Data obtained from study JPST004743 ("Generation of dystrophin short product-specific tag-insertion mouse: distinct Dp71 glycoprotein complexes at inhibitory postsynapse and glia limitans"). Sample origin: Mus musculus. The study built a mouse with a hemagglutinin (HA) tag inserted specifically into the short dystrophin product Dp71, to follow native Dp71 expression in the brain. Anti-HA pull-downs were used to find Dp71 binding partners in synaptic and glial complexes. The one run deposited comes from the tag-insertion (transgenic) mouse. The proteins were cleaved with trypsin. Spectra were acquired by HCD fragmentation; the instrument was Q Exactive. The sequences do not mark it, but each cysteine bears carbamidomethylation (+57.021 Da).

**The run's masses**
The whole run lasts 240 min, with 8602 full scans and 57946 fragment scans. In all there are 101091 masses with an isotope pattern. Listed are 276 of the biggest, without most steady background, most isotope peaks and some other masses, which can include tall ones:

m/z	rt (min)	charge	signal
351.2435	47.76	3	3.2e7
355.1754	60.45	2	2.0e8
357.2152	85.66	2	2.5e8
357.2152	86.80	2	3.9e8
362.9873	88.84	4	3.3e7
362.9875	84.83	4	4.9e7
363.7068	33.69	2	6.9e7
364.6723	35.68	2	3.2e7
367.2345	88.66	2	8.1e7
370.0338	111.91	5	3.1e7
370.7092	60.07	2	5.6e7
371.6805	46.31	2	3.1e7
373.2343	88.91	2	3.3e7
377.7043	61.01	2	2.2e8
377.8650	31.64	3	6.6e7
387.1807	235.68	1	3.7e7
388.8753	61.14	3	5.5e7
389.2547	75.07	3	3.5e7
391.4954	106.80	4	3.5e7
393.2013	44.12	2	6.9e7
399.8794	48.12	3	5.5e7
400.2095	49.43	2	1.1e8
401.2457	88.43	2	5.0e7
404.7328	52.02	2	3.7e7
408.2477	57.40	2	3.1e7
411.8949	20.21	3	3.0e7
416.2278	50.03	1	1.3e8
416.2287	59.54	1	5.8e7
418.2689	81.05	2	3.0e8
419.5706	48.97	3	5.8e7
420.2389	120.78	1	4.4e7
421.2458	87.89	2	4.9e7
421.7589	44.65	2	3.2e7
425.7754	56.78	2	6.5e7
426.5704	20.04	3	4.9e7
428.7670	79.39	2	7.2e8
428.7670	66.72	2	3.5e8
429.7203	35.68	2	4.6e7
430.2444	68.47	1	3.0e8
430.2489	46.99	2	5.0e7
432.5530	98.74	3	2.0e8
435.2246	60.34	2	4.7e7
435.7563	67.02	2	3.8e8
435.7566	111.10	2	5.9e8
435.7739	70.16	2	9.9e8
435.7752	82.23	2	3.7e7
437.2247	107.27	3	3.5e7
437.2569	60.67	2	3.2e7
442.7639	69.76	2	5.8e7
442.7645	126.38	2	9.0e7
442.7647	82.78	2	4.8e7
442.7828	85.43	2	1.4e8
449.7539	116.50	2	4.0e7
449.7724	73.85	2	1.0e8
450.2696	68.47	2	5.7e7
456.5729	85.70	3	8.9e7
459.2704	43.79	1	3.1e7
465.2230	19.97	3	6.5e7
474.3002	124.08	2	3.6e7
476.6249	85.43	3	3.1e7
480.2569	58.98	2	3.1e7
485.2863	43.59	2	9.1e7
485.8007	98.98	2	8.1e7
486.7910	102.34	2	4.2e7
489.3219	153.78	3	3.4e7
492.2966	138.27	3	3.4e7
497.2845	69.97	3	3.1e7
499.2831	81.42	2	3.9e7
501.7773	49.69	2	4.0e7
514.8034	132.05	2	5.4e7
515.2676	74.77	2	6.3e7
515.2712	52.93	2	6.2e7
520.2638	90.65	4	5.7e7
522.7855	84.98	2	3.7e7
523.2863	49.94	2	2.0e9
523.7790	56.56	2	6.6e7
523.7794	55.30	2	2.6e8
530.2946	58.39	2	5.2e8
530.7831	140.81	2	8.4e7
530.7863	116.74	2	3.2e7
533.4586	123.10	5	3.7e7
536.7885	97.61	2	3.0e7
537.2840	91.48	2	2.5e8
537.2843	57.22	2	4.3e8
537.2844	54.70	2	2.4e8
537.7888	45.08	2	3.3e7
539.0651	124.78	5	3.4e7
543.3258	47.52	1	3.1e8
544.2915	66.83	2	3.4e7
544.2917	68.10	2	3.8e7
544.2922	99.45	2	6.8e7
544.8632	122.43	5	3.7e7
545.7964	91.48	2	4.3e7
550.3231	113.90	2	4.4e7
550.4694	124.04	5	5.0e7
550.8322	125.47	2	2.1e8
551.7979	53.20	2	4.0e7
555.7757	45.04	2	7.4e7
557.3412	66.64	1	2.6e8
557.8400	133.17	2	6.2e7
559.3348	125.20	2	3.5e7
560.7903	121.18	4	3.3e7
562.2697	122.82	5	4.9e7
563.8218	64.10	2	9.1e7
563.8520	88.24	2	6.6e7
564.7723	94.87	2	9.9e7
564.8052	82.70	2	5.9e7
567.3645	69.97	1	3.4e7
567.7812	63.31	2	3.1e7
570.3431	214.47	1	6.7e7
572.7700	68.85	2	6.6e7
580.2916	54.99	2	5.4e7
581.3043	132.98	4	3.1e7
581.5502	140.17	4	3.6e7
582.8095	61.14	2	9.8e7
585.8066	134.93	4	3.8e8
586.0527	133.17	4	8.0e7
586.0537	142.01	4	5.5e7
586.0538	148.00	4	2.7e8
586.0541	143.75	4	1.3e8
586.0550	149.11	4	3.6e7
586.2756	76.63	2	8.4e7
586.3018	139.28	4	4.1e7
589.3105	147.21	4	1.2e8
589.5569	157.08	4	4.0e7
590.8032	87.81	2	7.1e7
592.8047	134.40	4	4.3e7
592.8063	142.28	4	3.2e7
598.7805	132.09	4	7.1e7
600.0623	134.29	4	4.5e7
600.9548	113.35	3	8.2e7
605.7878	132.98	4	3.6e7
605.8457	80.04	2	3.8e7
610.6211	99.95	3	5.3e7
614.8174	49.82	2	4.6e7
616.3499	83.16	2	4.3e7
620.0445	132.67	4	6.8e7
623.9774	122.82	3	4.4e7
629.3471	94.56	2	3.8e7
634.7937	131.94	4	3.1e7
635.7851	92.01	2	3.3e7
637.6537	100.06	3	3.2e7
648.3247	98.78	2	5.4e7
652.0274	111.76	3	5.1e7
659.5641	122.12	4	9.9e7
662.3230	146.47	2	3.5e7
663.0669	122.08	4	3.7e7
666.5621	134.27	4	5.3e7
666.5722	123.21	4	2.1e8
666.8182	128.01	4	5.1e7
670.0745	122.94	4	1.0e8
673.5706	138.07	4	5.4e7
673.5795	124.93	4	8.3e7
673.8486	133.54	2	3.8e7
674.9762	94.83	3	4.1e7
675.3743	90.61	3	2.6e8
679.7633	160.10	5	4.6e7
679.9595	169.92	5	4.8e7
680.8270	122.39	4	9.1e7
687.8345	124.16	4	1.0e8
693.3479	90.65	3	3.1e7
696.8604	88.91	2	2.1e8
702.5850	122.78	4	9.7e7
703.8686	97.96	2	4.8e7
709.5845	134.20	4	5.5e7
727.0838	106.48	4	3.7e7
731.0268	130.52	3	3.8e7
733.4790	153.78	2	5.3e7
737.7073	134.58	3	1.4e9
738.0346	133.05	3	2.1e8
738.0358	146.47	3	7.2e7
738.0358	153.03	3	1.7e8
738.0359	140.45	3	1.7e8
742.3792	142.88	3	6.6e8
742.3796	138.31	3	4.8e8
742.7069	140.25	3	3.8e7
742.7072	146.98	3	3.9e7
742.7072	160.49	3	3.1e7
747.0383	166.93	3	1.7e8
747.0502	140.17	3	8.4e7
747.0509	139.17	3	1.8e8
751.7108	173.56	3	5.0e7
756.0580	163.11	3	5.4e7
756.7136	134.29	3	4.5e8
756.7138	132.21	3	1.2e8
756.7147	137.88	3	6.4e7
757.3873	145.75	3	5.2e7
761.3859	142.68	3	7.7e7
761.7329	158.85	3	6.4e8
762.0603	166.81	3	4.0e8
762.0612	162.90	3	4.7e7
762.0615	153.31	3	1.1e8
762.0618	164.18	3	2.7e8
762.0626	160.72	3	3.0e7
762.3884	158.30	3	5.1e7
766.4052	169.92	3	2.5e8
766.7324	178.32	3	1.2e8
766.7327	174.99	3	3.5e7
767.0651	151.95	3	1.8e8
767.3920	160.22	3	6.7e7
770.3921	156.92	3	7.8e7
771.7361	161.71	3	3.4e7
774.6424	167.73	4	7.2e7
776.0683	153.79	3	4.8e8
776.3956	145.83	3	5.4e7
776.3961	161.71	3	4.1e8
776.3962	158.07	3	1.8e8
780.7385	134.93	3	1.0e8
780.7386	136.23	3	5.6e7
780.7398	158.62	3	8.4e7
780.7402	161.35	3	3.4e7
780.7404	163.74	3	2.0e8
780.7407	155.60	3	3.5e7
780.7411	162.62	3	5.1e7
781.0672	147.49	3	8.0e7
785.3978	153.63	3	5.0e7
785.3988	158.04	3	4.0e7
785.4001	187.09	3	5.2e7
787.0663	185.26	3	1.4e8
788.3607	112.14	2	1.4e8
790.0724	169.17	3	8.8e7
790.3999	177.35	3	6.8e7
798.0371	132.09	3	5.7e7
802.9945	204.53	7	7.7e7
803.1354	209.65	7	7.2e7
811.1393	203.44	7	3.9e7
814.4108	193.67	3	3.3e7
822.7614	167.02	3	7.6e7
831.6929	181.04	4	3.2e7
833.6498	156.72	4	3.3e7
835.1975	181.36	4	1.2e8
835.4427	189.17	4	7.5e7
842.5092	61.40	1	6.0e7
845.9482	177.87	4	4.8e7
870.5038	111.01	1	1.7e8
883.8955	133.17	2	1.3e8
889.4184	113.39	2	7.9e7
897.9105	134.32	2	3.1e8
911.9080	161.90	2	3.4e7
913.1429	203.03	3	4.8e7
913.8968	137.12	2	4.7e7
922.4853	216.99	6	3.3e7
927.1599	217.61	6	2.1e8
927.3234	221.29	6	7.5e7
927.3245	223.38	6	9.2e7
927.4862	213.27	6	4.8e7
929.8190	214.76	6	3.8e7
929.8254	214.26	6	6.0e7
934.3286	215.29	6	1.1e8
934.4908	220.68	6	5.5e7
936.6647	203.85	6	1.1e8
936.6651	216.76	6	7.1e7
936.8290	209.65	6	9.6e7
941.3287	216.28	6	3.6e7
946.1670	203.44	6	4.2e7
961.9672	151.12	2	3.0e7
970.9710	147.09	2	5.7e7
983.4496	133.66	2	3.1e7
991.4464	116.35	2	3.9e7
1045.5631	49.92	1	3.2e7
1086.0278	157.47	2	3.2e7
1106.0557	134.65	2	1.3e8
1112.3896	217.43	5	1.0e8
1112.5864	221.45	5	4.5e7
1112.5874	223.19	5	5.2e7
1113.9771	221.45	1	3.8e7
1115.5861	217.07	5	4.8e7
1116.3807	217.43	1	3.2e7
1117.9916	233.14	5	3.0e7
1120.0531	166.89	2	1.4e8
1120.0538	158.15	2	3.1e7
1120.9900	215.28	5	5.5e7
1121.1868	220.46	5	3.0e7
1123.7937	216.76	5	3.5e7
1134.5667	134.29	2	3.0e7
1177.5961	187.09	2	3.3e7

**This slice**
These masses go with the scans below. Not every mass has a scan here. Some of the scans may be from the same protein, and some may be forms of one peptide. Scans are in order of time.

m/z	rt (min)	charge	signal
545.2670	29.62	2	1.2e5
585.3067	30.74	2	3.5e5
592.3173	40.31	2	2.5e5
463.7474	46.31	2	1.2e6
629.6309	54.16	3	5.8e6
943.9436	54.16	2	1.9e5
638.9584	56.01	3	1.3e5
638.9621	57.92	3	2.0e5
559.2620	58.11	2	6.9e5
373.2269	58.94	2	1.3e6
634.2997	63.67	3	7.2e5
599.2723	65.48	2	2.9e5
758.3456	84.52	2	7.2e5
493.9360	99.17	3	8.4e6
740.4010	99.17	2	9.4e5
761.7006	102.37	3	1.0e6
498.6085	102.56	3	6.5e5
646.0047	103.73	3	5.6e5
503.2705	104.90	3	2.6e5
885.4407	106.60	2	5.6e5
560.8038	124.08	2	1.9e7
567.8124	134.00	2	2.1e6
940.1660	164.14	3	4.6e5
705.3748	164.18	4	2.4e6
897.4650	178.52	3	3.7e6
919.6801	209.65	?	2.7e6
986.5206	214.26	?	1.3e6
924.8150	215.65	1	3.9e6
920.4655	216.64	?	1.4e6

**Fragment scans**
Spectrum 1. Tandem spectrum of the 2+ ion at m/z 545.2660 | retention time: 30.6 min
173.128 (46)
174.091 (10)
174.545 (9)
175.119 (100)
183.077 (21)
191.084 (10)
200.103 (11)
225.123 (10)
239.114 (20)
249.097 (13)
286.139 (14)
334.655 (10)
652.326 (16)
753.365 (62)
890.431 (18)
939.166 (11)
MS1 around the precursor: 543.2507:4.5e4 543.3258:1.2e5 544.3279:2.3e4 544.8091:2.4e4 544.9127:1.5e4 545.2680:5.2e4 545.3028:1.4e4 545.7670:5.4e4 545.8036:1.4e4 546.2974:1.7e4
Proposed sequence: AQHTQWYR, confident, 98%
Protein: Rab11 family-interacting protein 5 (Rab11fip5, Q6ZQ33)
Peak annotations:
y1: 175.119
b2-NH3: 183.077
b2: 200.103
int. HT: 239.114
y4: 652.326
y5: 753.365
y6: 890.431

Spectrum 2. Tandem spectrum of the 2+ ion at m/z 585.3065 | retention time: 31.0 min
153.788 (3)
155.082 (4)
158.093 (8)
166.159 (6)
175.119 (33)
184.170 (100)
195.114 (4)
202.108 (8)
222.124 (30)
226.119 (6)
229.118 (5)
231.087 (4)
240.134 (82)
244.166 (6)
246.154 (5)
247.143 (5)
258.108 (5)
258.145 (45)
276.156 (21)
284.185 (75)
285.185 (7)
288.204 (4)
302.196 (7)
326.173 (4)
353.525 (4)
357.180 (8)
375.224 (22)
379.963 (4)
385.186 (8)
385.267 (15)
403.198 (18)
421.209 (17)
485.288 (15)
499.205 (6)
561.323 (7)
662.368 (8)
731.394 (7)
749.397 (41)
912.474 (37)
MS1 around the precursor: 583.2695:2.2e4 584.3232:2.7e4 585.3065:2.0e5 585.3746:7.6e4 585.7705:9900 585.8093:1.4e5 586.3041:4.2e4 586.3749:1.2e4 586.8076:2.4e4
Proposed sequence: EKYSTSVVEK, confident, 99%
Protein: Rab11 family-interacting protein 5 (Rab11fip5, Q6ZQ33)
Peak annotations:
int. VE: 229.118
b2-H2O: 240.134
b2: 258.145
y2: 276.156
y3: 375.224
b3-H2O: 403.198
b3: 421.209
y5: 561.323
y6: 662.368
y7-H2O: 731.394
y7: 749.397
y8: 912.474

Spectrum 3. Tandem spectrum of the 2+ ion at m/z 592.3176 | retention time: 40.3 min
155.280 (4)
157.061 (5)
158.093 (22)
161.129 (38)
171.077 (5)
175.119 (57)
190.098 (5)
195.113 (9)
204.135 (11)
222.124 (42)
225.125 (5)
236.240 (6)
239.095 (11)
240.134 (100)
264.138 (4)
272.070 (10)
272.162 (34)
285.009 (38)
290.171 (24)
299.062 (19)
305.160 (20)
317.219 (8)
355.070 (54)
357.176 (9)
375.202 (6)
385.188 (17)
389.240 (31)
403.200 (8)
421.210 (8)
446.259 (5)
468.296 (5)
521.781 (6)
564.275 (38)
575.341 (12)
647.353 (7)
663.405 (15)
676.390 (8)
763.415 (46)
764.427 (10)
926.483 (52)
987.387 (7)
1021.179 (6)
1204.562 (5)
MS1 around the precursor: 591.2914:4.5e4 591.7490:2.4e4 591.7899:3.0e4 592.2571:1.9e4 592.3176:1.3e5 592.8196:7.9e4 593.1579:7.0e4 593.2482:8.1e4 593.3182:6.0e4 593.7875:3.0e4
Compared with scan 2, this peptide measures about 14.02 Da heavier. Recurring here: scan 2's b3. Shifted by that mass: that scan's y2 to 290.171, y3 to 389.240, y5 to 575.341, y6 to 676.390, y7 to 763.415.
Proposed sequence: EKYSTSVVEK[Methyl], leaning, 80%; alternatively EKYSTSVVE[Methyl]K, doubtful, 10%
Localization is not certain.
Protein: Rab11 family-interacting protein 5 (Rab11fip5, Q6ZQ33)
Peak annotations for the first candidate:
y1: 161.129
b2-H2O: 240.134
y2-H2O: 272.162
y2: 290.171
y3: 389.240
b3-H2O: 403.200
b3: 421.210
y5: 575.341
y6: 676.390
y7: 763.415
y8: 926.483

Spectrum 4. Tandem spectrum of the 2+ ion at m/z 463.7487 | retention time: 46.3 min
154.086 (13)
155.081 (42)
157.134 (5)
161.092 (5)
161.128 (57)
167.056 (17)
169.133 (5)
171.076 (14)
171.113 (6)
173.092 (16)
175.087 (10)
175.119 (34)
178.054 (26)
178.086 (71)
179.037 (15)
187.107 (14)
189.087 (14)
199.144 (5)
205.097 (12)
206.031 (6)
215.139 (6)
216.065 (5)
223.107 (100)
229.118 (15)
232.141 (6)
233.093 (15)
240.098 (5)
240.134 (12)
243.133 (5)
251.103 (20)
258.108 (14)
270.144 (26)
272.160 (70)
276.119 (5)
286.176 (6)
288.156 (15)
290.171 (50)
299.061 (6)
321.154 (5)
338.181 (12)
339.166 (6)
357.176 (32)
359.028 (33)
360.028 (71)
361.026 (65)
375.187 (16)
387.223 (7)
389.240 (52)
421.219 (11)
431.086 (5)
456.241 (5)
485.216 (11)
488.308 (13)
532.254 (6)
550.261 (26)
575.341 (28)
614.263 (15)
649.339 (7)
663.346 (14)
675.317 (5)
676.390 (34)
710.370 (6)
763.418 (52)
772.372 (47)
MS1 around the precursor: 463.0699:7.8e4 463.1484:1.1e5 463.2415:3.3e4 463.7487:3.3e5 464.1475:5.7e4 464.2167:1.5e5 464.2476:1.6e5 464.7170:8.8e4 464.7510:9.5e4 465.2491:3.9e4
Proposed sequence: YSTSVVE[Methyl]K, tentative, 60%; alternatively YSTSVVEK[Methyl], doubtful, 25%
Localization is not certain.
Protein: Rab11 family-interacting protein 5 (Rab11fip5, Q6ZQ33)
Peak annotations for the first candidate:
a2: 223.107
b2-H2O: 233.093
b2: 251.103
int. STS-H2O: 258.108
int. TSV-H2O: 270.144
y2-H2O: 272.160
int. STS: 276.119
int. SVV: 286.176
int. TSV: 288.156
y2: 290.171
int. STSV: 375.187
int. TSVV: 387.223
y3: 389.240
y4: 488.308
y5: 575.341
y6: 676.390
y7: 763.418

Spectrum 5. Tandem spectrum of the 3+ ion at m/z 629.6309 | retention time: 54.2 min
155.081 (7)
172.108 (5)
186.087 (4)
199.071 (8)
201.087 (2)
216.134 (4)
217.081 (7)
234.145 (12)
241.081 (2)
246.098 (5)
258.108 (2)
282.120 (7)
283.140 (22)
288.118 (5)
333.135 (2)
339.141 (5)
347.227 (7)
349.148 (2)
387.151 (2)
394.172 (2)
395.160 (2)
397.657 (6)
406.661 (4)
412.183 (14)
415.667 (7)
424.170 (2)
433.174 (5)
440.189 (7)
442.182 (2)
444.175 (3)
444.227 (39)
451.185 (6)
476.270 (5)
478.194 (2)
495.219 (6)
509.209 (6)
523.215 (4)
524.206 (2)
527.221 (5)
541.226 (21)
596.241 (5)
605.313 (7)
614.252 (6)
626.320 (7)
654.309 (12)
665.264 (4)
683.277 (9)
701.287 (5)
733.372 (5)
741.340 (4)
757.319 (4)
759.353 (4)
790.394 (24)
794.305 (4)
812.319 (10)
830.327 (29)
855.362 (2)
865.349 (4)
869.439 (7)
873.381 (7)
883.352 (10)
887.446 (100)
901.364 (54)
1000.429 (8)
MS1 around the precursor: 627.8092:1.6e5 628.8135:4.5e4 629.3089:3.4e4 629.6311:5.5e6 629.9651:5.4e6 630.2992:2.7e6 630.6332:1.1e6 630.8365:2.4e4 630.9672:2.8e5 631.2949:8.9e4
Proposed sequence: GSHGTSSSEAVPGQEELSK, confident, 99%
Protein: Rab11 family-interacting protein 5 (Rab11fip5, Q6ZQ33)
Peak annotations:
int. PG: 155.081
int. GQ: 186.087
int. SE-H2O: 199.071
int. EA: 201.087
y2-H2O: 216.134
int. SE: 217.081
y2: 234.145
int. QE: 258.108
b3: 282.120
int. PGQ: 283.140
int. SEA: 288.118
b4: 339.141
y3: 347.227
int. QEE: 387.151
b9-H2O(2+): 406.661
int. PGQE: 412.183
b9(2+): 415.667
b5: 440.189
b10-H2O(2+): 442.182
int. GQEE: 444.175
y8(2+): 444.227
b10(2+): 451.185
y4: 476.270
b6-H2O: 509.209
b6: 527.221
int. PGQEE: 541.226
b7-H2O: 596.241
y5: 605.313
b7: 614.252
int. PGQEEL: 654.309
b8-H2O: 683.277
b8: 701.287
y6: 733.372
y7: 790.394
b9-H2O: 812.319
b9: 830.327
y8-H2O: 869.439
b10-H2O: 883.352
y8: 887.446
b10: 901.364
b11: 1000.429

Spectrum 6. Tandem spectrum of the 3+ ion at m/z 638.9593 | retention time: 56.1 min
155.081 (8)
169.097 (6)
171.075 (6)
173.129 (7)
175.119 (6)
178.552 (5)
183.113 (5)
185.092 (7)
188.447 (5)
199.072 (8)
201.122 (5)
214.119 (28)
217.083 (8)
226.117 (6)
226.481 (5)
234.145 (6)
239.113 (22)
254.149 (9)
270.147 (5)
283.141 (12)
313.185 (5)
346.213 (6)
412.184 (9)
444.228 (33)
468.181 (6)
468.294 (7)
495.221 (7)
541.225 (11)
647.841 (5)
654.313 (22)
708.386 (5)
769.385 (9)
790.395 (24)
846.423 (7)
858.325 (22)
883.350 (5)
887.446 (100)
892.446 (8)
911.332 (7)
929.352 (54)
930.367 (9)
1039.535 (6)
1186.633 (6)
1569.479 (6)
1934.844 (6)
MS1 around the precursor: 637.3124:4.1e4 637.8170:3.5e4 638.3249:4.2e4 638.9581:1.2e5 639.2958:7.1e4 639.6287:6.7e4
Proposed sequence: [Formyl]-GSHGTSSSEAVPGQEELSK, doubtful, 25%; alternatively GS[Formyl]HGTSSSEAVPGQEELSK, doubtful, 5%; alternatively something else, leaning, 70%
Localization is not certain.
Protein: Rab11 family-interacting protein 5 (Rab11fip5, Q6ZQ33), if the peptide is right
Peak annotations for the first candidate:
int. PG: 155.081
int. LS-CO: 173.129
int. LS-H2O: 183.113
int. SE-H2O: 199.072
int. LS: 201.122
int. SE: 217.083
y2: 234.145
int. VPG: 254.149
int. PGQ: 283.141
int. PGQE: 412.184
y8(2+): 444.228
b5: 468.181
int. PGQEE: 541.225
int. PGQEEL: 654.313
y7: 790.395
b9: 858.325
y8: 887.446
b10: 929.352
y10-H2O: 1039.535

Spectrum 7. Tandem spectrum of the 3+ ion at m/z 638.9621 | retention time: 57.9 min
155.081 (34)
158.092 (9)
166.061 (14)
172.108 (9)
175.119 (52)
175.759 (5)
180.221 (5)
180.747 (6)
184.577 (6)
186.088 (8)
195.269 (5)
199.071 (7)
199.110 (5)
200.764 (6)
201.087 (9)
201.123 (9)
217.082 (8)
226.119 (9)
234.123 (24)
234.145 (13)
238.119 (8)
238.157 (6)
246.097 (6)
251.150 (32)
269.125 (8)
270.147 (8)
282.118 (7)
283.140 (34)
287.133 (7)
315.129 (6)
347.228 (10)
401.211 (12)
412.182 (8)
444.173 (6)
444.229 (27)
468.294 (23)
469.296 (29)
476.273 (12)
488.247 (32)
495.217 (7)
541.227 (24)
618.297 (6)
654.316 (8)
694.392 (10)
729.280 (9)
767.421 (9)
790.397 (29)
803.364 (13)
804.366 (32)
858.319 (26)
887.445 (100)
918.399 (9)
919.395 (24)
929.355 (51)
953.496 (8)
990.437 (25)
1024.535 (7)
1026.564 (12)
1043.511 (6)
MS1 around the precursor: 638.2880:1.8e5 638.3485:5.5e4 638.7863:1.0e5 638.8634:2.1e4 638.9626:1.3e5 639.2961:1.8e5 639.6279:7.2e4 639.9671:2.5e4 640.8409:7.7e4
Proposed sequence: GSHGTSS[Formyl]SEAVPGQEELSK, doubtful, 20%; alternatively GSHGTSSS[Formyl]EAVPGQEELSK, doubtful, 20%; alternatively GSHGTS[Formyl]SSEAVPGQEELSK, doubtful, 20%; alternatively [Formyl]-GSHGTSSSEAVPGQEELSK, doubtful, 15%; alternatively something else, doubtful, 25%
Localization is not certain.
Protein: Rab11 family-interacting protein 5 (Rab11fip5, Q6ZQ33), if the peptide is right
Peak annotations for the first candidate:
y2: 234.145
b3: 282.118
int. PGQ: 283.140
int. GQE: 315.129
y3: 347.228
int. PGQE: 412.182
int. GQEE: 444.173
y8(2+): 444.229
y4: 476.273
int. PGQEE: 541.227
b8: 729.280
y7: 790.397
b9: 858.319
y8: 887.445
b10: 929.355

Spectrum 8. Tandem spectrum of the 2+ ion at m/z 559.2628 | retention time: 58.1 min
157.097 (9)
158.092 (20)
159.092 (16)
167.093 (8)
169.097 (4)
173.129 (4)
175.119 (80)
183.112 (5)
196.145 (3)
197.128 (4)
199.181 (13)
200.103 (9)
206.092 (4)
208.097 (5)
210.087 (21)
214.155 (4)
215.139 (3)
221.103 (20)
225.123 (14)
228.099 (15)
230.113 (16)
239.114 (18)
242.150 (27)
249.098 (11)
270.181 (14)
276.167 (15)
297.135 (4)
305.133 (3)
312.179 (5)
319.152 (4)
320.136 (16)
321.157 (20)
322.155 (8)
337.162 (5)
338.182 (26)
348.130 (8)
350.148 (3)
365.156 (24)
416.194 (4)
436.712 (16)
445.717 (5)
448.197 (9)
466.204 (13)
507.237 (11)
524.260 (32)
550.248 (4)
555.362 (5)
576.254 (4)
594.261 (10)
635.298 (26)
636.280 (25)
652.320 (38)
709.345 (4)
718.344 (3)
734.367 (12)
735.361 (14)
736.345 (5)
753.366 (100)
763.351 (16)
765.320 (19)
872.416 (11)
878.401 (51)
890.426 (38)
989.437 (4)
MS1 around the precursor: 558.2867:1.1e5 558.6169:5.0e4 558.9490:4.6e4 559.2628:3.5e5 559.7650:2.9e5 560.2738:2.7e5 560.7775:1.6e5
Against scan 1, the neutral mass is about 27.99 Da heavier. Shared peaks include that scan's y1, y4, y5 and y6. Shifted by that mass: that scan's b2 to 228.099.
Proposed sequence: [Formyl]-AQHTQWYR, fairly confident, 90%
Protein: Rab11 family-interacting protein 5 (Rab11fip5, Q6ZQ33)
Peak annotations:
y1-NH3: 158.092
imm. W: 159.092
y1: 175.119
a2: 200.103
b2-H2O: 210.087
int. HT-H2O: 221.103
b2: 228.099
int. TQ: 230.113
int. HT: 239.114
y2-NH3: 321.157
int. WY-CO: 322.155
a3: 337.162
y2: 338.182
b3-NH3: 348.130
int. WY: 350.148
b3: 365.156
int. TQW: 416.194
y6-H2O(2+): 436.712
y6(2+): 445.717
b4-H2O: 448.197
b4: 466.204
y3-NH3: 507.237
y3: 524.260
b5-H2O: 576.254
b5: 594.261
y4-NH3: 635.298
y4: 652.320
y5-H2O: 735.361
y5-NH3: 736.345
y5: 753.366
y6-H2O: 872.416
y6: 890.426

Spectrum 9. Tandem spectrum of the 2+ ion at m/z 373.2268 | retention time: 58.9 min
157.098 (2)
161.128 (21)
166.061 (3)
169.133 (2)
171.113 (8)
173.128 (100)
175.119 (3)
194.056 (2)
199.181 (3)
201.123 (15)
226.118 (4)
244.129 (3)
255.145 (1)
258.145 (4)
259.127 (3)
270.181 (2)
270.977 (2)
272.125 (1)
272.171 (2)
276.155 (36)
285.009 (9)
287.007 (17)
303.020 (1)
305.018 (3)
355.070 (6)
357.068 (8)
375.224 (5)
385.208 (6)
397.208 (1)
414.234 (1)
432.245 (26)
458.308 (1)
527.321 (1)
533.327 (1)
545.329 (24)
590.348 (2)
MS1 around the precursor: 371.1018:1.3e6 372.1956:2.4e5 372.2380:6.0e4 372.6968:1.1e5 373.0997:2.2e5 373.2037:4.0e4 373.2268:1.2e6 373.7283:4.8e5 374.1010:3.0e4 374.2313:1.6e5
Proposed sequence: no peptide assigned

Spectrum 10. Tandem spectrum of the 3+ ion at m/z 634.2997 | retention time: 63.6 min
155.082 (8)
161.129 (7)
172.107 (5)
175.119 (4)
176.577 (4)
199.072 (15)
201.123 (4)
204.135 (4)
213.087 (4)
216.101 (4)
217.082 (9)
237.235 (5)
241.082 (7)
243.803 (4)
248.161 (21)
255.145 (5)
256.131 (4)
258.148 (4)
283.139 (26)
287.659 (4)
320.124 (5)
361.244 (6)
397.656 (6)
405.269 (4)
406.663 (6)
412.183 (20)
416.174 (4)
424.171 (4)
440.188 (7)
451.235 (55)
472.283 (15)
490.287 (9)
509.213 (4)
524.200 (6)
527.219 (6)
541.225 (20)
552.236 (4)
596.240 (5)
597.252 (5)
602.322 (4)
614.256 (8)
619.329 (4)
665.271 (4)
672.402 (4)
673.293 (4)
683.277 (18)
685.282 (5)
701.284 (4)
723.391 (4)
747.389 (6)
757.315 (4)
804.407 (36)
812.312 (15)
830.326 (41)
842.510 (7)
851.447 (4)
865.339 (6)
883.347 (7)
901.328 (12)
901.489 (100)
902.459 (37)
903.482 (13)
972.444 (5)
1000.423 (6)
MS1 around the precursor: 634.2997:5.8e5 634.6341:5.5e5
Proposed sequence: none found

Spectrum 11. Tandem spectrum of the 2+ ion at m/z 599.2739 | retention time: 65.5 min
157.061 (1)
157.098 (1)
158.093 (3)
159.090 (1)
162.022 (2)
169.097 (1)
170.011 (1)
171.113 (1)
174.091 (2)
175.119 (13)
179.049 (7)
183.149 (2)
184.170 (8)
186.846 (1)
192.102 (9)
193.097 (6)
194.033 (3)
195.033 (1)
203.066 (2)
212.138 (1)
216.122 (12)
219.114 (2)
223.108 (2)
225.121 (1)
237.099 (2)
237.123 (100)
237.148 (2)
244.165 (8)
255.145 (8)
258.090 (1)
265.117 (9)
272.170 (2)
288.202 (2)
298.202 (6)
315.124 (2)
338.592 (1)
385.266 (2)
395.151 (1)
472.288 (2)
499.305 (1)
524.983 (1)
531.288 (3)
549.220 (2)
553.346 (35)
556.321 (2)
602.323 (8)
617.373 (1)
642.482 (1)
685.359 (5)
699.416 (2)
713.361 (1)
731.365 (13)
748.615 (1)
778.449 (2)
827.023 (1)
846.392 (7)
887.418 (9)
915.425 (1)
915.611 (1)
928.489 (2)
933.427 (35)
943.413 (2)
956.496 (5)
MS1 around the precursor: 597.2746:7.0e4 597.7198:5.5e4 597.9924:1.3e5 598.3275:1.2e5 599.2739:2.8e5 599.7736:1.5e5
Proposed sequence: TYSDEAS[Formyl]QLR, fairly confident, 90%
Protein: Rab11 family-interacting protein 5 (Rab11fip5, Q6ZQ33)
Peak annotations:
y1-NH3: 158.093
y1: 175.119
int. SD: 203.066
a2: 237.123
b2: 265.117
y2: 288.202
y4: 531.288
y5: 602.323
y6-H2O: 713.361
y6: 731.365
y7: 846.392
y8: 933.427

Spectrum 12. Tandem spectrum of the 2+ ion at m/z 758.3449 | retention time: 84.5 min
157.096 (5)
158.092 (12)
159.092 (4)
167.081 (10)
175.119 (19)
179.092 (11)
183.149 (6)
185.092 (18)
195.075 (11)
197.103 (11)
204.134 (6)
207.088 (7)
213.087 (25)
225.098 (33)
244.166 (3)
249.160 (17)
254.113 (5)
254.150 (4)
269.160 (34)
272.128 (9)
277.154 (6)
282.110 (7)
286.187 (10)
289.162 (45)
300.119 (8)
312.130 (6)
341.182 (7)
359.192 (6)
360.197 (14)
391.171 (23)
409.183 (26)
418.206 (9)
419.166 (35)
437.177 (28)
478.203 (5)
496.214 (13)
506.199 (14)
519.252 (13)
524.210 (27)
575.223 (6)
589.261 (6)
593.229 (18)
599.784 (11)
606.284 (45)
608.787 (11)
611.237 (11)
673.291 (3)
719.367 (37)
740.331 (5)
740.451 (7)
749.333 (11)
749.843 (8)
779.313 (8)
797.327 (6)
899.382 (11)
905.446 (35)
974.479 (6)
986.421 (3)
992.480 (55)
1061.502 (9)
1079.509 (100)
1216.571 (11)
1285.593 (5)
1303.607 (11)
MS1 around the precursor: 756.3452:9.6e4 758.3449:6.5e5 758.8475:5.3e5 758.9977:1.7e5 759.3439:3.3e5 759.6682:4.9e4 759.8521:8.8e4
Proposed sequence: [Formyl]-SPSHSSWLSTEGGR, fairly confident, 85%; alternatively S[Formyl]PSHSSWLSTEGGR, doubtful, 5%
Localization is not certain.
Protein: Rab11 family-interacting protein 5 (Rab11fip5, Q6ZQ33)
Peak annotations for the first candidate:
y1-NH3: 158.092
imm. W: 159.092
y1: 175.119
a2: 185.092
b2-H2O: 195.075
int. SH-CO: 197.103
int. SH-H2O: 207.088
b2: 213.087
int. SH: 225.098
b3-H2O: 282.110
y3: 289.162
b3: 300.119
int. SHS: 312.130
a4: 409.183
y4: 418.206
b4-H2O: 419.166
b4: 437.177
a5: 496.214
b5-H2O: 506.199
y5: 519.252
b5: 524.210
y6-NH3: 589.261
b6-H2O: 593.229
y11-H2O(2+): 599.784
y6: 606.284
y11(2+): 608.787
b6: 611.237
y7: 719.367
p-H2O(2+): 749.333
b7-H2O: 779.313
b7: 797.327
y8: 905.446
y9: 992.480
y10-H2O: 1061.502
y10: 1079.509
y11: 1216.571
y12-H2O: 1285.593
y12: 1303.607

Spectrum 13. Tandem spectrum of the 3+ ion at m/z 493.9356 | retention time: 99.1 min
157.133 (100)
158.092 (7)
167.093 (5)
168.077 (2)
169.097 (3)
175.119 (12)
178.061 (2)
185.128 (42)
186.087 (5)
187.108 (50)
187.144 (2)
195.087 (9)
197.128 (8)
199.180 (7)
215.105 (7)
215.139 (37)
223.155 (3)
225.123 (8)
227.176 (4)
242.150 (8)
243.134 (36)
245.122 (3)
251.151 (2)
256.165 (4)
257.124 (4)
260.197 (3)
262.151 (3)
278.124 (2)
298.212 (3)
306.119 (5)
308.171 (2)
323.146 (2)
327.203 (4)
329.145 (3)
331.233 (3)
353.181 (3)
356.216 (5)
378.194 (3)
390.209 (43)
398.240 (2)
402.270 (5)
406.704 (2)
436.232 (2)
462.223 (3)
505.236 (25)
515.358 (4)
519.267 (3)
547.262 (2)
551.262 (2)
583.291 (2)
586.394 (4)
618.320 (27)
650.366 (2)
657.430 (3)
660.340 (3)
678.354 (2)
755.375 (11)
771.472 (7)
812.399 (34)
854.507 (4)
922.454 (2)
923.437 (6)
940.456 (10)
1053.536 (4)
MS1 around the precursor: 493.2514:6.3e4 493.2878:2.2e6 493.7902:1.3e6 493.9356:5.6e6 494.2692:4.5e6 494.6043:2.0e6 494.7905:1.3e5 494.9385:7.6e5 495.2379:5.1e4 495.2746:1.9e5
Proposed sequence: ALLELQGHLDGASR, confident, 99%
Protein: Rab11 family-interacting protein 5 (Rab11fip5, Q6ZQ33)
Peak annotations:
a2: 157.133
y1-NH3: 158.092
int. GH-CO: 167.093
y1: 175.119
b2: 185.128
int. QG: 186.087
int. GH: 195.087
int. LL-CO: 199.180
int. LE-CO: 215.139
int. HL-CO: 223.155
int. LE-H2O: 225.123
int. LL: 227.176
int. LQ: 242.150
int. LE: 243.134
y2-NH3: 245.122
int. HL: 251.151
y2: 262.151
b3: 298.212
int. GHL: 308.171
int. QGH: 323.146
int. LLE: 356.216
y7(2+): 378.194
y4: 390.209
y8(2+): 406.704
int. LQGH: 436.232
y9-NH3(2+): 462.223
y5: 505.236
y6: 618.320
y7: 755.375
y8: 812.399
y9-H2O: 922.454
y9-NH3: 923.437
y9: 940.456
y10: 1053.536
Looks chimeric with: DVNAAIAAIK/2 at m/z 493.29, with y2 260.197, b3 329.145, y3 331.233, y4 402.270, y5 515.358, y6 586.394, y7 657.430, y8 771.472

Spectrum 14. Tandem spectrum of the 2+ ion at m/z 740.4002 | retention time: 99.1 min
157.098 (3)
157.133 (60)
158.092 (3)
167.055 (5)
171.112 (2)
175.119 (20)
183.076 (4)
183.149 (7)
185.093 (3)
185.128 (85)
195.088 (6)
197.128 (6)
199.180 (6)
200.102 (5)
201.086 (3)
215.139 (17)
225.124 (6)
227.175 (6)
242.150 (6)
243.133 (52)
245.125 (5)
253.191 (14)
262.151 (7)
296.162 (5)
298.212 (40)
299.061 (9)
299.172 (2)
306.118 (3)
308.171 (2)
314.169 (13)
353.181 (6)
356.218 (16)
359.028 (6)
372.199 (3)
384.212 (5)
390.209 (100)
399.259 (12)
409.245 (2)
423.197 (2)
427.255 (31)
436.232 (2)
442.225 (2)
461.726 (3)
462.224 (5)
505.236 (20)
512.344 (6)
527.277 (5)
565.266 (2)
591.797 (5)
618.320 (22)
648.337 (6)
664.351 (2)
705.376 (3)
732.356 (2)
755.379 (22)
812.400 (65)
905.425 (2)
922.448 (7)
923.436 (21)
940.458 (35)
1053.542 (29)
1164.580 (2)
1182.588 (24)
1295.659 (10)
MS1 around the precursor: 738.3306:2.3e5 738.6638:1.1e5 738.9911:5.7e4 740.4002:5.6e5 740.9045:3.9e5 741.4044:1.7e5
Same neutral mass as scan 13, in a different charge state and at about the same time. Recurring here: scan 13's y2, y4, y5, y6, y7, y8, y9 and y10.
Proposed sequence: ALLELQGHLDGASR, confident, 99%
Protein: Rab11 family-interacting protein 5 (Rab11fip5, Q6ZQ33)
Peak annotations:
a2: 157.133
y1-NH3: 158.092
y1: 175.119
b2: 185.128
int. GH: 195.088
int. LL-CO: 199.180
int. LE-CO: 215.139
int. LE-H2O: 225.124
int. LL: 227.175
int. LQ: 242.150
int. LE: 243.133
y2-NH3: 245.125
y2: 262.151
b3: 298.212
int. LQG: 299.172
int. GHL: 308.171
int. LLE: 356.218
y4-H2O: 372.199
y4: 390.209
a4: 399.259
b4-H2O: 409.245
int. GHLD: 423.197
b4: 427.255
int. LQGH: 436.232
y9-H2O(2+): 461.726
y9-NH3(2+): 462.224
y5: 505.236
y10(2+): 527.277
y11(2+): 591.797
y6: 618.320
y12(2+): 648.337
y7: 755.379
y8: 812.400
y9-H2O: 922.448
y9-NH3: 923.436
y9: 940.458
y10: 1053.542
y11-H2O: 1164.580
y11: 1182.588
y12: 1295.659

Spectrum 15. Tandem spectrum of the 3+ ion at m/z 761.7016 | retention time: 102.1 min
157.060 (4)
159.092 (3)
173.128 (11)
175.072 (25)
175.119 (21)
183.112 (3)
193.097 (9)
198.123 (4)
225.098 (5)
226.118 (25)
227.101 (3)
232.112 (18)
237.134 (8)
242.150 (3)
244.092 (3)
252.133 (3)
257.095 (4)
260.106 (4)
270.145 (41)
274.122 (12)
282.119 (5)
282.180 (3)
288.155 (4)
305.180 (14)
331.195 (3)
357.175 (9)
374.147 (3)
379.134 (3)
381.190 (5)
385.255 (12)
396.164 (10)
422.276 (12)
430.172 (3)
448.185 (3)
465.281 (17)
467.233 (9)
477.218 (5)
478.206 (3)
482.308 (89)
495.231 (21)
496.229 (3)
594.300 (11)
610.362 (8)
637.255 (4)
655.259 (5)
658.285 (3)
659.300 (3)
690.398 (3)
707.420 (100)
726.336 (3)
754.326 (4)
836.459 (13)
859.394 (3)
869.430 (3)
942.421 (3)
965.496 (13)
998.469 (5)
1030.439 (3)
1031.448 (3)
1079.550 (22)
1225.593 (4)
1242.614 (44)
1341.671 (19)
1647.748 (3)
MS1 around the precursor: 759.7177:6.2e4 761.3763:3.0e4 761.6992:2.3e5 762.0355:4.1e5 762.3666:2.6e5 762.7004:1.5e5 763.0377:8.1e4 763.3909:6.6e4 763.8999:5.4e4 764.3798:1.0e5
Proposed sequence: SSLCVNGSHVYNEEPQPPLR, confident, 99%
Protein: Rab11 family-interacting protein 5 (Rab11fip5, Q6ZQ33)
Peak annotations:
b2-H2O: 157.060
b2: 175.072
y1: 175.119
int. PQ-CO: 198.123
int. SH: 225.098
int. PQ: 226.118
int. EP: 227.101
int. CV-CO: 232.112
int. HV: 237.134
int. NE: 244.092
int. CV: 260.106
b3-H2O: 270.145
int. LC: 274.122
int. GSH: 282.119
b3: 288.155
int. CVN: 374.147
int. GSHV: 381.190
y3: 385.255
int. NGSH: 396.164
b4-H2O: 430.172
b4: 448.185
y4-NH3: 465.281
y4: 482.308
y5: 610.362
y6-NH3: 690.398
y6: 707.420
y7: 836.459
b9: 942.421
y8: 965.496
y17(2+): 998.469
y9: 1079.550
y10-NH3: 1225.593
y10: 1242.614
y11: 1341.671

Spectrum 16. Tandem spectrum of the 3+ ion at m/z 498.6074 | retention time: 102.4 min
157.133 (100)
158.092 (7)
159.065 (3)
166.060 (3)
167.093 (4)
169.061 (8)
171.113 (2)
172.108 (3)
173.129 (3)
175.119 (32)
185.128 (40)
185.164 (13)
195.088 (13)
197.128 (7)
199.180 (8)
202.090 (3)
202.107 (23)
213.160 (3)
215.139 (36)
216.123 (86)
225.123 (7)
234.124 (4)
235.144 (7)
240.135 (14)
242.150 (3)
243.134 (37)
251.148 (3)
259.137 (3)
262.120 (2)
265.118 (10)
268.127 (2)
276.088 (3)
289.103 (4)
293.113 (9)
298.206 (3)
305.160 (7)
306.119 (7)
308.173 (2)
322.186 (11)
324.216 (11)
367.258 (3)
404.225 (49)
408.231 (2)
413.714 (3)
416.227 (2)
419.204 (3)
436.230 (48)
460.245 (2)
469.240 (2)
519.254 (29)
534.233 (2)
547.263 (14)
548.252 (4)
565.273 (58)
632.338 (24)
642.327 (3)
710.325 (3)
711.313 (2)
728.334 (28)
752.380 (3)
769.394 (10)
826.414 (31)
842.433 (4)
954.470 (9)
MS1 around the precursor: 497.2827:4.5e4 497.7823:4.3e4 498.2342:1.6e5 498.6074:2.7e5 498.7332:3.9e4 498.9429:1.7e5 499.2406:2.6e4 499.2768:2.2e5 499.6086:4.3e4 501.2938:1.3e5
Compared with scan 14, this peptide measures about 14.01 Da heavier. The peaks in common include scan 14's b2. Moved by the same mass: scan 14's y4 to 404.225, y5 to 519.254, y6 to 632.338, y7 to 769.394, y8 to 826.414.
Proposed sequence: ALLELQGHLDGASR[Methyl], leaning, 70%; alternatively something else, doubtful, 30%
Protein: Rab11 family-interacting protein 5 (Rab11fip5, Q6ZQ33), if the peptide is right
Peak annotations:
a2: 157.133
y1-NH3: 172.108
b2: 185.128
y2-NH3: 259.137
int. GHL: 308.173
y4: 404.225
y8(2+): 413.714
int. LQGH: 436.230
y5: 519.254
y6: 632.338
y7-NH3: 752.380
y7: 769.394
y8: 826.414
y9: 954.470

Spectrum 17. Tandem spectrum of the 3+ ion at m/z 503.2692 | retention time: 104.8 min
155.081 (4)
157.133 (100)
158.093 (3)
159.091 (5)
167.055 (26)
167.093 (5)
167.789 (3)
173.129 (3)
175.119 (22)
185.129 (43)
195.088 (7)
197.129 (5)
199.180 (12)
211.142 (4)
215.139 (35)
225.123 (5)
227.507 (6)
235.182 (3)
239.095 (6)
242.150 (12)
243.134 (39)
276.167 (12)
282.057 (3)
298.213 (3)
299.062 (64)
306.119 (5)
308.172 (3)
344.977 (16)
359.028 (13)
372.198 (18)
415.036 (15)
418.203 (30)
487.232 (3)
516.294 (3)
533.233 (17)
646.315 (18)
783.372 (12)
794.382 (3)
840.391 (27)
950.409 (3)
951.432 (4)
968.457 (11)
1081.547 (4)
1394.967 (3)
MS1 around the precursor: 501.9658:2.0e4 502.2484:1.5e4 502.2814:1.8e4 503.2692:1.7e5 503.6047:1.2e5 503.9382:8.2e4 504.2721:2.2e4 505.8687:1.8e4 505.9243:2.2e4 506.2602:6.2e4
Relative to scan 14, this peptide measures about 28.00 Da heavier. The peaks in common include that scan's b2, b3 and y1. Shifted by that mass: scan 14's y4 to 418.203, y5 to 533.233, y6 to 646.315, y7 to 783.372, y8 to 840.391.
Proposed sequence: ALLELQGHLDGAS[Formyl]R, fairly confident, 85%; alternatively something else, doubtful, 15%
Protein: Rab11 family-interacting protein 5 (Rab11fip5, Q6ZQ33)
Peak annotations:
a2: 157.133
y1-NH3: 158.093
int. GH-CO: 167.093
y1: 175.119
b2: 185.129
int. GH: 195.088
int. LE-CO: 215.139
int. LE-H2O: 225.123
int. LQ: 242.150
int. LE: 243.134
b3: 298.213
int. GHL: 308.172
y4: 418.203
y5: 533.233
y6: 646.315
y7: 783.372
y8: 840.391
y9-NH3: 951.432
y9: 968.457
y10: 1081.547

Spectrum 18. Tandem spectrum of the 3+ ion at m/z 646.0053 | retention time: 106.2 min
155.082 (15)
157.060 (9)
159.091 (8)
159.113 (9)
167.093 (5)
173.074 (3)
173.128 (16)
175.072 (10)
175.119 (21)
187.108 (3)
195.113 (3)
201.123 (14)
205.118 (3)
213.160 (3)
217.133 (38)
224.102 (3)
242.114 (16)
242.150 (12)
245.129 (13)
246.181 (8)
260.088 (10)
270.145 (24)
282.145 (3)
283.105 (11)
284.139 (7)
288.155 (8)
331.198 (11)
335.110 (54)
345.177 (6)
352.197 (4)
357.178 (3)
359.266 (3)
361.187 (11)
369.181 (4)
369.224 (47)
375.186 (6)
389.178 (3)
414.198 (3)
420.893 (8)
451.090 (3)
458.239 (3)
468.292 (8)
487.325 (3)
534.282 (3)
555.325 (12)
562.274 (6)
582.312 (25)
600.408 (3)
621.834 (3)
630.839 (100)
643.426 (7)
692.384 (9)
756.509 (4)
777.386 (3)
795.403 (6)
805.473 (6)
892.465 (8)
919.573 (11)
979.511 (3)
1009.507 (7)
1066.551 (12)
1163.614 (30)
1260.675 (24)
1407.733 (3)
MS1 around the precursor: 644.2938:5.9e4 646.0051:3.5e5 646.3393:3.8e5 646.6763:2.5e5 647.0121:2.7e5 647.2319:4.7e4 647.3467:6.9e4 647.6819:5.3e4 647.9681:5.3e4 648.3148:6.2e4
Proposed sequence: SSISGPFPPSSSLHSVPPR, confident, 99%
Protein: Rab11 family-interacting protein 5 (Rab11fip5, Q6ZQ33)
Peak annotations:
int. GP: 155.082
b2-H2O: 157.060
int. SV-CO: 159.113
int. SI-CO: 173.128
b2: 175.072
y1: 175.119
int. SV: 187.108
int. PP: 195.113
int. SI: 201.123
int. PF-CO: 217.133
int. SGP-H2O: 224.102
int. SGP: 242.114
int. PF: 245.129
b3-H2O: 270.145
int. PPS: 282.145
b3: 288.155
int. SISG: 345.177
y3-NH3: 352.197
b4-H2O: 357.178
y3: 369.224
b4: 375.186
b5-H2O: 414.198
y4: 468.292
y5: 555.325
y11(2+): 582.312
y12-H2O(2+): 621.834
y12(2+): 630.839
y6: 692.384
y7: 805.473
y10: 1066.551
y11: 1163.614
y12: 1260.675
y13: 1407.733

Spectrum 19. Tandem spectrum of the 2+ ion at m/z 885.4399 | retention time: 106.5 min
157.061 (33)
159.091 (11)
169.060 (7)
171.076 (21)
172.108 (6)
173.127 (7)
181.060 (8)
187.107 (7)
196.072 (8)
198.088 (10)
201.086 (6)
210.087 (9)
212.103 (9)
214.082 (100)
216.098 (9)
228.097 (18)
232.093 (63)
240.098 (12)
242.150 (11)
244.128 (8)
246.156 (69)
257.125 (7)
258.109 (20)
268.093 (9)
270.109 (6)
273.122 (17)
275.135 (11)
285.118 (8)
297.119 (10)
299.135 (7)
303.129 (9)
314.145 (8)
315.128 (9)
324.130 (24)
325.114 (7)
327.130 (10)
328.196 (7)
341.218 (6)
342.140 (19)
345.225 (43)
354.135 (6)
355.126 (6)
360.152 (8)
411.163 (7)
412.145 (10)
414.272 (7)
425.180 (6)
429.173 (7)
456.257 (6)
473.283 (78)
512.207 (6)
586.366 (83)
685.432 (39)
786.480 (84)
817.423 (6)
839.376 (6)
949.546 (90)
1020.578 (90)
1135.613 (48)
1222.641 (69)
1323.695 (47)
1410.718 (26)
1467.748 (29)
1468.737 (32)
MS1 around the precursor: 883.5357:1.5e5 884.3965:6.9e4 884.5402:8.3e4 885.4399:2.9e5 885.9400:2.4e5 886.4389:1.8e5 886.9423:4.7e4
Proposed sequence: SSGAGSTSDAYTVIQVGR[Methyl], fairly confident, 90%
Protein: Rab11 family-interacting protein 5 (Rab11fip5, Q6ZQ33)
Peak annotations:
b2-H2O: 157.061
y1-NH3: 172.108
int. SGA-H2O: 198.088
b3-H2O: 214.082
int. SGA: 216.098
b3: 232.093
int. IQ: 242.150
y2: 246.156
int. SGAG: 273.122
a4: 275.135
b4-H2O: 285.118
b4: 303.129
y3-NH3: 328.196
int. VIQ: 341.218
b5-H2O: 342.140
y3: 345.225
b5: 360.152
b6-H2O: 429.173
y4-NH3: 456.257
y4: 473.283
y5: 586.366
y6: 685.432
y7: 786.480
y8: 949.546
y9: 1020.578
y10: 1135.613
y11: 1222.641
y12: 1323.695
y13: 1410.718
y14: 1467.748

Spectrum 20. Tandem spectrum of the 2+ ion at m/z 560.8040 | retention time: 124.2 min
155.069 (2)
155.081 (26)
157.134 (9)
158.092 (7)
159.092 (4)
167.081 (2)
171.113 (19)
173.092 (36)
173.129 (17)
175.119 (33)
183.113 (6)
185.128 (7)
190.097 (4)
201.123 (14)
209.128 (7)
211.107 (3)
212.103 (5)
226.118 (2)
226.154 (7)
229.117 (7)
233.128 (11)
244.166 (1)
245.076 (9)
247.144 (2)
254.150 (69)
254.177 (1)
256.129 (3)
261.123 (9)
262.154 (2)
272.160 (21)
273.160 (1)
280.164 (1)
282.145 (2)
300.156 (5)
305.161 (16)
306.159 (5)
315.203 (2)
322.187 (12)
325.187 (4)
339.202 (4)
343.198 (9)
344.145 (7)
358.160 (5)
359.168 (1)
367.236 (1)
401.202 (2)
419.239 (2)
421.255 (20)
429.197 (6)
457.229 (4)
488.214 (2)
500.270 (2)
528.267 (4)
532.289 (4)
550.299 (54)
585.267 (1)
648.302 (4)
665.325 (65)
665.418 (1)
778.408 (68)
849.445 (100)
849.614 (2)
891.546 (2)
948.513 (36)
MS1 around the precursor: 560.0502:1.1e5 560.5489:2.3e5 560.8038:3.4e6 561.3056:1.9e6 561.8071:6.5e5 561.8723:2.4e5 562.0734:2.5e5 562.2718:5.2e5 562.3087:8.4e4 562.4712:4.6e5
Proposed sequence: ATVALDEVFR, confident, 99%
Protein: Rab11 family-interacting protein 5 (Rab11fip5, Q6ZQ33)
Peak annotations:
b2-H2O: 155.081
int. AL-CO: 157.134
y1-NH3: 158.092
int. VA: 171.113
b2: 173.092
int. TV-CO: 173.129
y1: 175.119
int. TV-H2O: 183.113
int. AL: 185.128
int. TV: 201.123
int. LD: 229.117
a3: 244.166
int. DE: 245.076
int. VF: 247.144
b3-H2O: 254.150
b3: 272.160
int. ALD: 300.156
y2-NH3: 305.161
a4: 315.203
y2: 322.187
b4-H2O: 325.187
b4: 343.198
int. DEV: 344.145
int. LDE: 358.160
y3: 421.255
int. ALDE: 429.197
int. LDEV: 457.229
y4-H2O: 532.289
y4: 550.299
y5-NH3: 648.302
y5: 665.325
y6: 778.408
y7: 849.445
y8: 948.513

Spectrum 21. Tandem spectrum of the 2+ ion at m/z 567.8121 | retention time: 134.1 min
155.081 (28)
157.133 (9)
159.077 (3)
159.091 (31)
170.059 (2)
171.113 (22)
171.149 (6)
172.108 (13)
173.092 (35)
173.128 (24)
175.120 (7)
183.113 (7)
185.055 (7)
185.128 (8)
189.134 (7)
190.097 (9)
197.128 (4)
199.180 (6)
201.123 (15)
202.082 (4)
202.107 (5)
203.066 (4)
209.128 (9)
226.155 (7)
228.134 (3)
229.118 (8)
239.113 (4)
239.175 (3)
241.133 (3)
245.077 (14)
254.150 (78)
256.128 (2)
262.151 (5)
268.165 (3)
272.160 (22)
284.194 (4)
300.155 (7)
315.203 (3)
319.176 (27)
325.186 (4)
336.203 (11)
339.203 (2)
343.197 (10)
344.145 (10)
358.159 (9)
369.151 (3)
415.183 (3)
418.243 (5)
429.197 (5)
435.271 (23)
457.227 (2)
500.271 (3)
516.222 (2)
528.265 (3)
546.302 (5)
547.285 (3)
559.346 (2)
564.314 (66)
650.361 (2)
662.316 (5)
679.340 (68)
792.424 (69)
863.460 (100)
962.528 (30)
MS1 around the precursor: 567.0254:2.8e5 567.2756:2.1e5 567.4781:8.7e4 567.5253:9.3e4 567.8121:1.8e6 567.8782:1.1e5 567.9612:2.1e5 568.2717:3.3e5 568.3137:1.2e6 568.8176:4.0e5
Relative to scan 20, this peptide measures about 14.02 Da heavier. Shared peaks include that scan's b2, b3 and b4. Moved by the same mass: that scan's y1 to 189.134, y2 to 336.203, y3 to 435.271, y4 to 564.314, y5 to 679.340.
Proposed sequence: ATVALDEVFR[Methyl], fairly confident, 90%
Protein: Rab11 family-interacting protein 5 (Rab11fip5, Q6ZQ33)
Peak annotations:
b2-H2O: 155.081
int. AL-CO: 157.133
int. VA: 171.113
y1-NH3: 172.108
b2: 173.092
int. TV-CO: 173.128
int. TV-H2O: 183.113
int. AL: 185.128
y1: 189.134
int. TV: 201.123
int. LD: 229.118
int. DE: 245.077
b3-H2O: 254.150
b3: 272.160
int. VAL: 284.194
int. ALD: 300.155
a4: 315.203
y2-NH3: 319.176
b4-H2O: 325.186
y2: 336.203
b4: 343.197
int. DEV: 344.145
int. LDE: 358.159
y3-NH3: 418.243
int. ALDE: 429.197
y3: 435.271
int. LDEV: 457.227
y4-H2O: 546.302
y4-NH3: 547.285
y4: 564.314
y5-NH3: 662.316
y5: 679.340
y6: 792.424
y7: 863.460
y8: 962.528

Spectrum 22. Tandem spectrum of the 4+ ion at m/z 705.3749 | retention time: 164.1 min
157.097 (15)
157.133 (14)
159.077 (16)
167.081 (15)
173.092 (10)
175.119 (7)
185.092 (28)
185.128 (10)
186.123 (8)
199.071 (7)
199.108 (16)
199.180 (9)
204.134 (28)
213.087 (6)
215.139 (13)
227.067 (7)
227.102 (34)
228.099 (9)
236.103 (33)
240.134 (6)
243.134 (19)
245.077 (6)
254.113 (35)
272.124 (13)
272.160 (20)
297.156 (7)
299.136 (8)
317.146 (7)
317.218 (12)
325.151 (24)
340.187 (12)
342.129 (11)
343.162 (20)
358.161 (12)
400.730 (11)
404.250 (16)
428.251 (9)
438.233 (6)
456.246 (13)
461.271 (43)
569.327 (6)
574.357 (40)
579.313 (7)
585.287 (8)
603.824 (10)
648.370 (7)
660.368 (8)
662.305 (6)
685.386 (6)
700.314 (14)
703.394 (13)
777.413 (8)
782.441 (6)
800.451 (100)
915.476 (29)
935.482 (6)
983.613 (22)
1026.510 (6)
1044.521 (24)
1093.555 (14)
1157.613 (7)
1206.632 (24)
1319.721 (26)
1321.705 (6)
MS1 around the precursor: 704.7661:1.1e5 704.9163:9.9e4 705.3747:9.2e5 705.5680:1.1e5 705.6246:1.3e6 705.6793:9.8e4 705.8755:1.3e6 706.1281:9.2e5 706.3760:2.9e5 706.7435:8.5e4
Proposed sequence: KKYDLESASAILPSSALEDPELGSLGK, confident, 99%
Protein: Rab11 family-interacting protein 5 (Rab11fip5, Q6ZQ33)
Peak annotations:
int. PS-CO: 157.097
int. AI-CO: 157.133
int. SA: 159.077
int. PS-H2O: 167.081
int. PS: 185.092
int. AI: 185.128
y2-H2O: 186.123
int. PE-CO: 199.108
y2: 204.134
int. DP: 213.087
int. LE-CO: 215.139
int. ED-H2O: 227.067
int. PE: 227.102
int. LE: 243.134
int. ED: 245.077
int. PSS-H2O: 254.113
int. PSS: 272.124
int. SAI: 272.160
int. SASA: 317.146
y3: 317.218
int. PEL: 340.187
int. EDP: 342.129
int. PSSA: 343.162
int. DLE: 358.161
y8(2+): 400.730
y4: 404.250
int. PSSAL: 456.246
y5: 461.271
y6: 574.357
int. PSSALE: 585.287
b11(2+): 603.824
b5: 648.370
b12(2+): 660.368
y7-H2O: 685.386
y7: 703.394
b6: 777.413
y8-H2O: 782.441
y8: 800.451
y9: 915.476
b8: 935.482
y10-H2O: 1026.510
y10: 1044.521
b10: 1093.555
y11: 1157.613
b11: 1206.632
b12: 1319.721

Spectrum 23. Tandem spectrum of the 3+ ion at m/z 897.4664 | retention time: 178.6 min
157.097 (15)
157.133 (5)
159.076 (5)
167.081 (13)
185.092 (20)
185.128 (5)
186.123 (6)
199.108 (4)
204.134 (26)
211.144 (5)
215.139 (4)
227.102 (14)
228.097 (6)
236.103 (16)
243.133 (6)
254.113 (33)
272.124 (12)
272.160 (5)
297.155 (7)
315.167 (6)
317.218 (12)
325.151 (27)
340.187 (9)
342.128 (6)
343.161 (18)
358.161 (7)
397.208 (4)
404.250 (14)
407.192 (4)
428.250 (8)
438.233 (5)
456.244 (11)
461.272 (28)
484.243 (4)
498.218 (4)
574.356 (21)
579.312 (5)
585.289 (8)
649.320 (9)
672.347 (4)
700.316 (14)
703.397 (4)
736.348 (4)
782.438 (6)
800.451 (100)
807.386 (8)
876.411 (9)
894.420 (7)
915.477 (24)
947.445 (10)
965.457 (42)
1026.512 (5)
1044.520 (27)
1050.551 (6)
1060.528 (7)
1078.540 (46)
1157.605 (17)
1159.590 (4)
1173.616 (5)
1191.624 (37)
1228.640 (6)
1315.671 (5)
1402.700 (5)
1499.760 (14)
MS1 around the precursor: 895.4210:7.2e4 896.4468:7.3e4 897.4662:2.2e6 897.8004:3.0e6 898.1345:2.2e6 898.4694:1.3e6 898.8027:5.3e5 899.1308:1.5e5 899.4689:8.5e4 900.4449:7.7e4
Relative to scan 22, this peptide measures about 128.09 Da lighter. Shared peaks include that scan's y4, y5, y6, y7, y8, y9, y10 and y11. Moved by the same mass: that scan's b6 to 649.320 (b5 here), b8 to 807.386 (b7 here), b10 to 965.457 (b9 here), b11 to 1078.540 (b10 here), b12 to 1191.624 (b11 here).
Proposed sequence: KYDLESASAILPSSALEDPELGSLGK, confident, 99%
Protein: Rab11 family-interacting protein 5 (Rab11fip5, Q6ZQ33)
Peak annotations:
int. PS-CO: 157.097
int. AI-CO: 157.133
int. SA: 159.076
int. PS-H2O: 167.081
int. PS: 185.092
int. AI: 185.128
y2-H2O: 186.123
int. PE-CO: 199.108
y2: 204.134
int. LP: 211.144
int. LE-CO: 215.139
int. PE: 227.102
int. LE: 243.133
int. PSS-H2O: 254.113
int. PSS: 272.124
int. SAI: 272.160
int. GSLG: 315.167
y3: 317.218
int. PEL: 340.187
int. EDP: 342.128
int. PSSA: 343.161
int. DLE: 358.161
int. PELG: 397.208
y4: 404.250
b3: 407.192
int. PSSAL: 456.244
y5: 461.272
int. PELGS: 484.243
y6: 574.356
int. PSSALE: 585.289
b5: 649.320
y7: 703.397
b6: 736.348
y8-H2O: 782.438
y8: 800.451
b7: 807.386
b8-H2O: 876.411
b8: 894.420
y9: 915.477
b9-H2O: 947.445
b9: 965.457
y10-H2O: 1026.512
y10: 1044.520
a10: 1050.551
b10-H2O: 1060.528
b10: 1078.540
y11: 1157.605
b11-H2O: 1173.616
b11: 1191.624
y12: 1228.640
y13: 1315.671
y14: 1402.700
y15: 1499.760

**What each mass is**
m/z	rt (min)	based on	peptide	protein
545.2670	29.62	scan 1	AQHTQWYR	Rab11fip5
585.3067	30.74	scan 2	EKYSTSVVEK	Rab11fip5
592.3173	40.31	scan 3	EKYSTSVVEK[Methyl] (site uncertain)	Rab11fip5
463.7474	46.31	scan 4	YSTSVVE[Methyl]K (site uncertain)	Rab11fip5
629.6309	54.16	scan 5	GSHGTSSSEAVPGQEELSK	Rab11fip5
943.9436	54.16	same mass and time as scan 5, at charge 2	GSHGTSSSEAVPGQEELSK	Rab11fip5
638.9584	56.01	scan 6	[Formyl]-GSHGTSSSEAVPGQEELSK (only a guess)	Rab11fip5, if the peptide is right
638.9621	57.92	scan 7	GSHGTSS[Formyl]SEAVPGQEELSK (only a guess)	Rab11fip5, if the peptide is right
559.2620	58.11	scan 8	[Formyl]-AQHTQWYR	Rab11fip5
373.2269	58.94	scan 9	unknown	-
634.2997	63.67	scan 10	unknown	-
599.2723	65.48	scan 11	TYSDEAS[Formyl]QLR	Rab11fip5
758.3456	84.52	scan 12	[Formyl]-SPSHSSWLSTEGGR (site uncertain)	Rab11fip5
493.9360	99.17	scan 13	ALLELQGHLDGASR	Rab11fip5
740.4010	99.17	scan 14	ALLELQGHLDGASR	Rab11fip5
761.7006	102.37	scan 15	SSLCVNGSHVYNEEPQPPLR	Rab11fip5
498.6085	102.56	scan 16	ALLELQGHLDGASR[Methyl] (uncertain)	Rab11fip5, if the peptide is right
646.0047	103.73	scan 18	SSISGPFPPSSSLHSVPPR	Rab11fip5
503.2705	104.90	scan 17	ALLELQGHLDGAS[Formyl]R	Rab11fip5
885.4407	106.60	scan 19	SSGAGSTSDAYTVIQVGR[Methyl]	Rab11fip5
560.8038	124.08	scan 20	ATVALDEVFR	Rab11fip5
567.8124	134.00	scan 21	ATVALDEVFR[Methyl]	Rab11fip5
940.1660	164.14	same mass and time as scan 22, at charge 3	KKYDLESASAILPSSALEDPELGSLGK	Rab11fip5
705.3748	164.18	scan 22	KKYDLESASAILPSSALEDPELGSLGK	Rab11fip5
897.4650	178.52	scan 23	KYDLESASAILPSSALEDPELGSLGK	Rab11fip5
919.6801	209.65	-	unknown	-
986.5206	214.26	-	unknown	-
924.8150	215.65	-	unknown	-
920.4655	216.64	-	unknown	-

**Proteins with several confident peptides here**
- Scans 1, 2, 3, 4, 5, 8, 11, 12, 13, 14, 15, 17, 18, 19, 20, 21, 22 and 23: 13 peptides of Rab11 family-interacting protein 5 (Rab11fip5, Q6ZQ33). These scans cover residues 70-97, 162-171, 175-182, 236-262, 313-326, 340-349, 355-388, 391-409 and 425-443 of its 1353 residues. Scans 6, 7 and 16 may belong here too.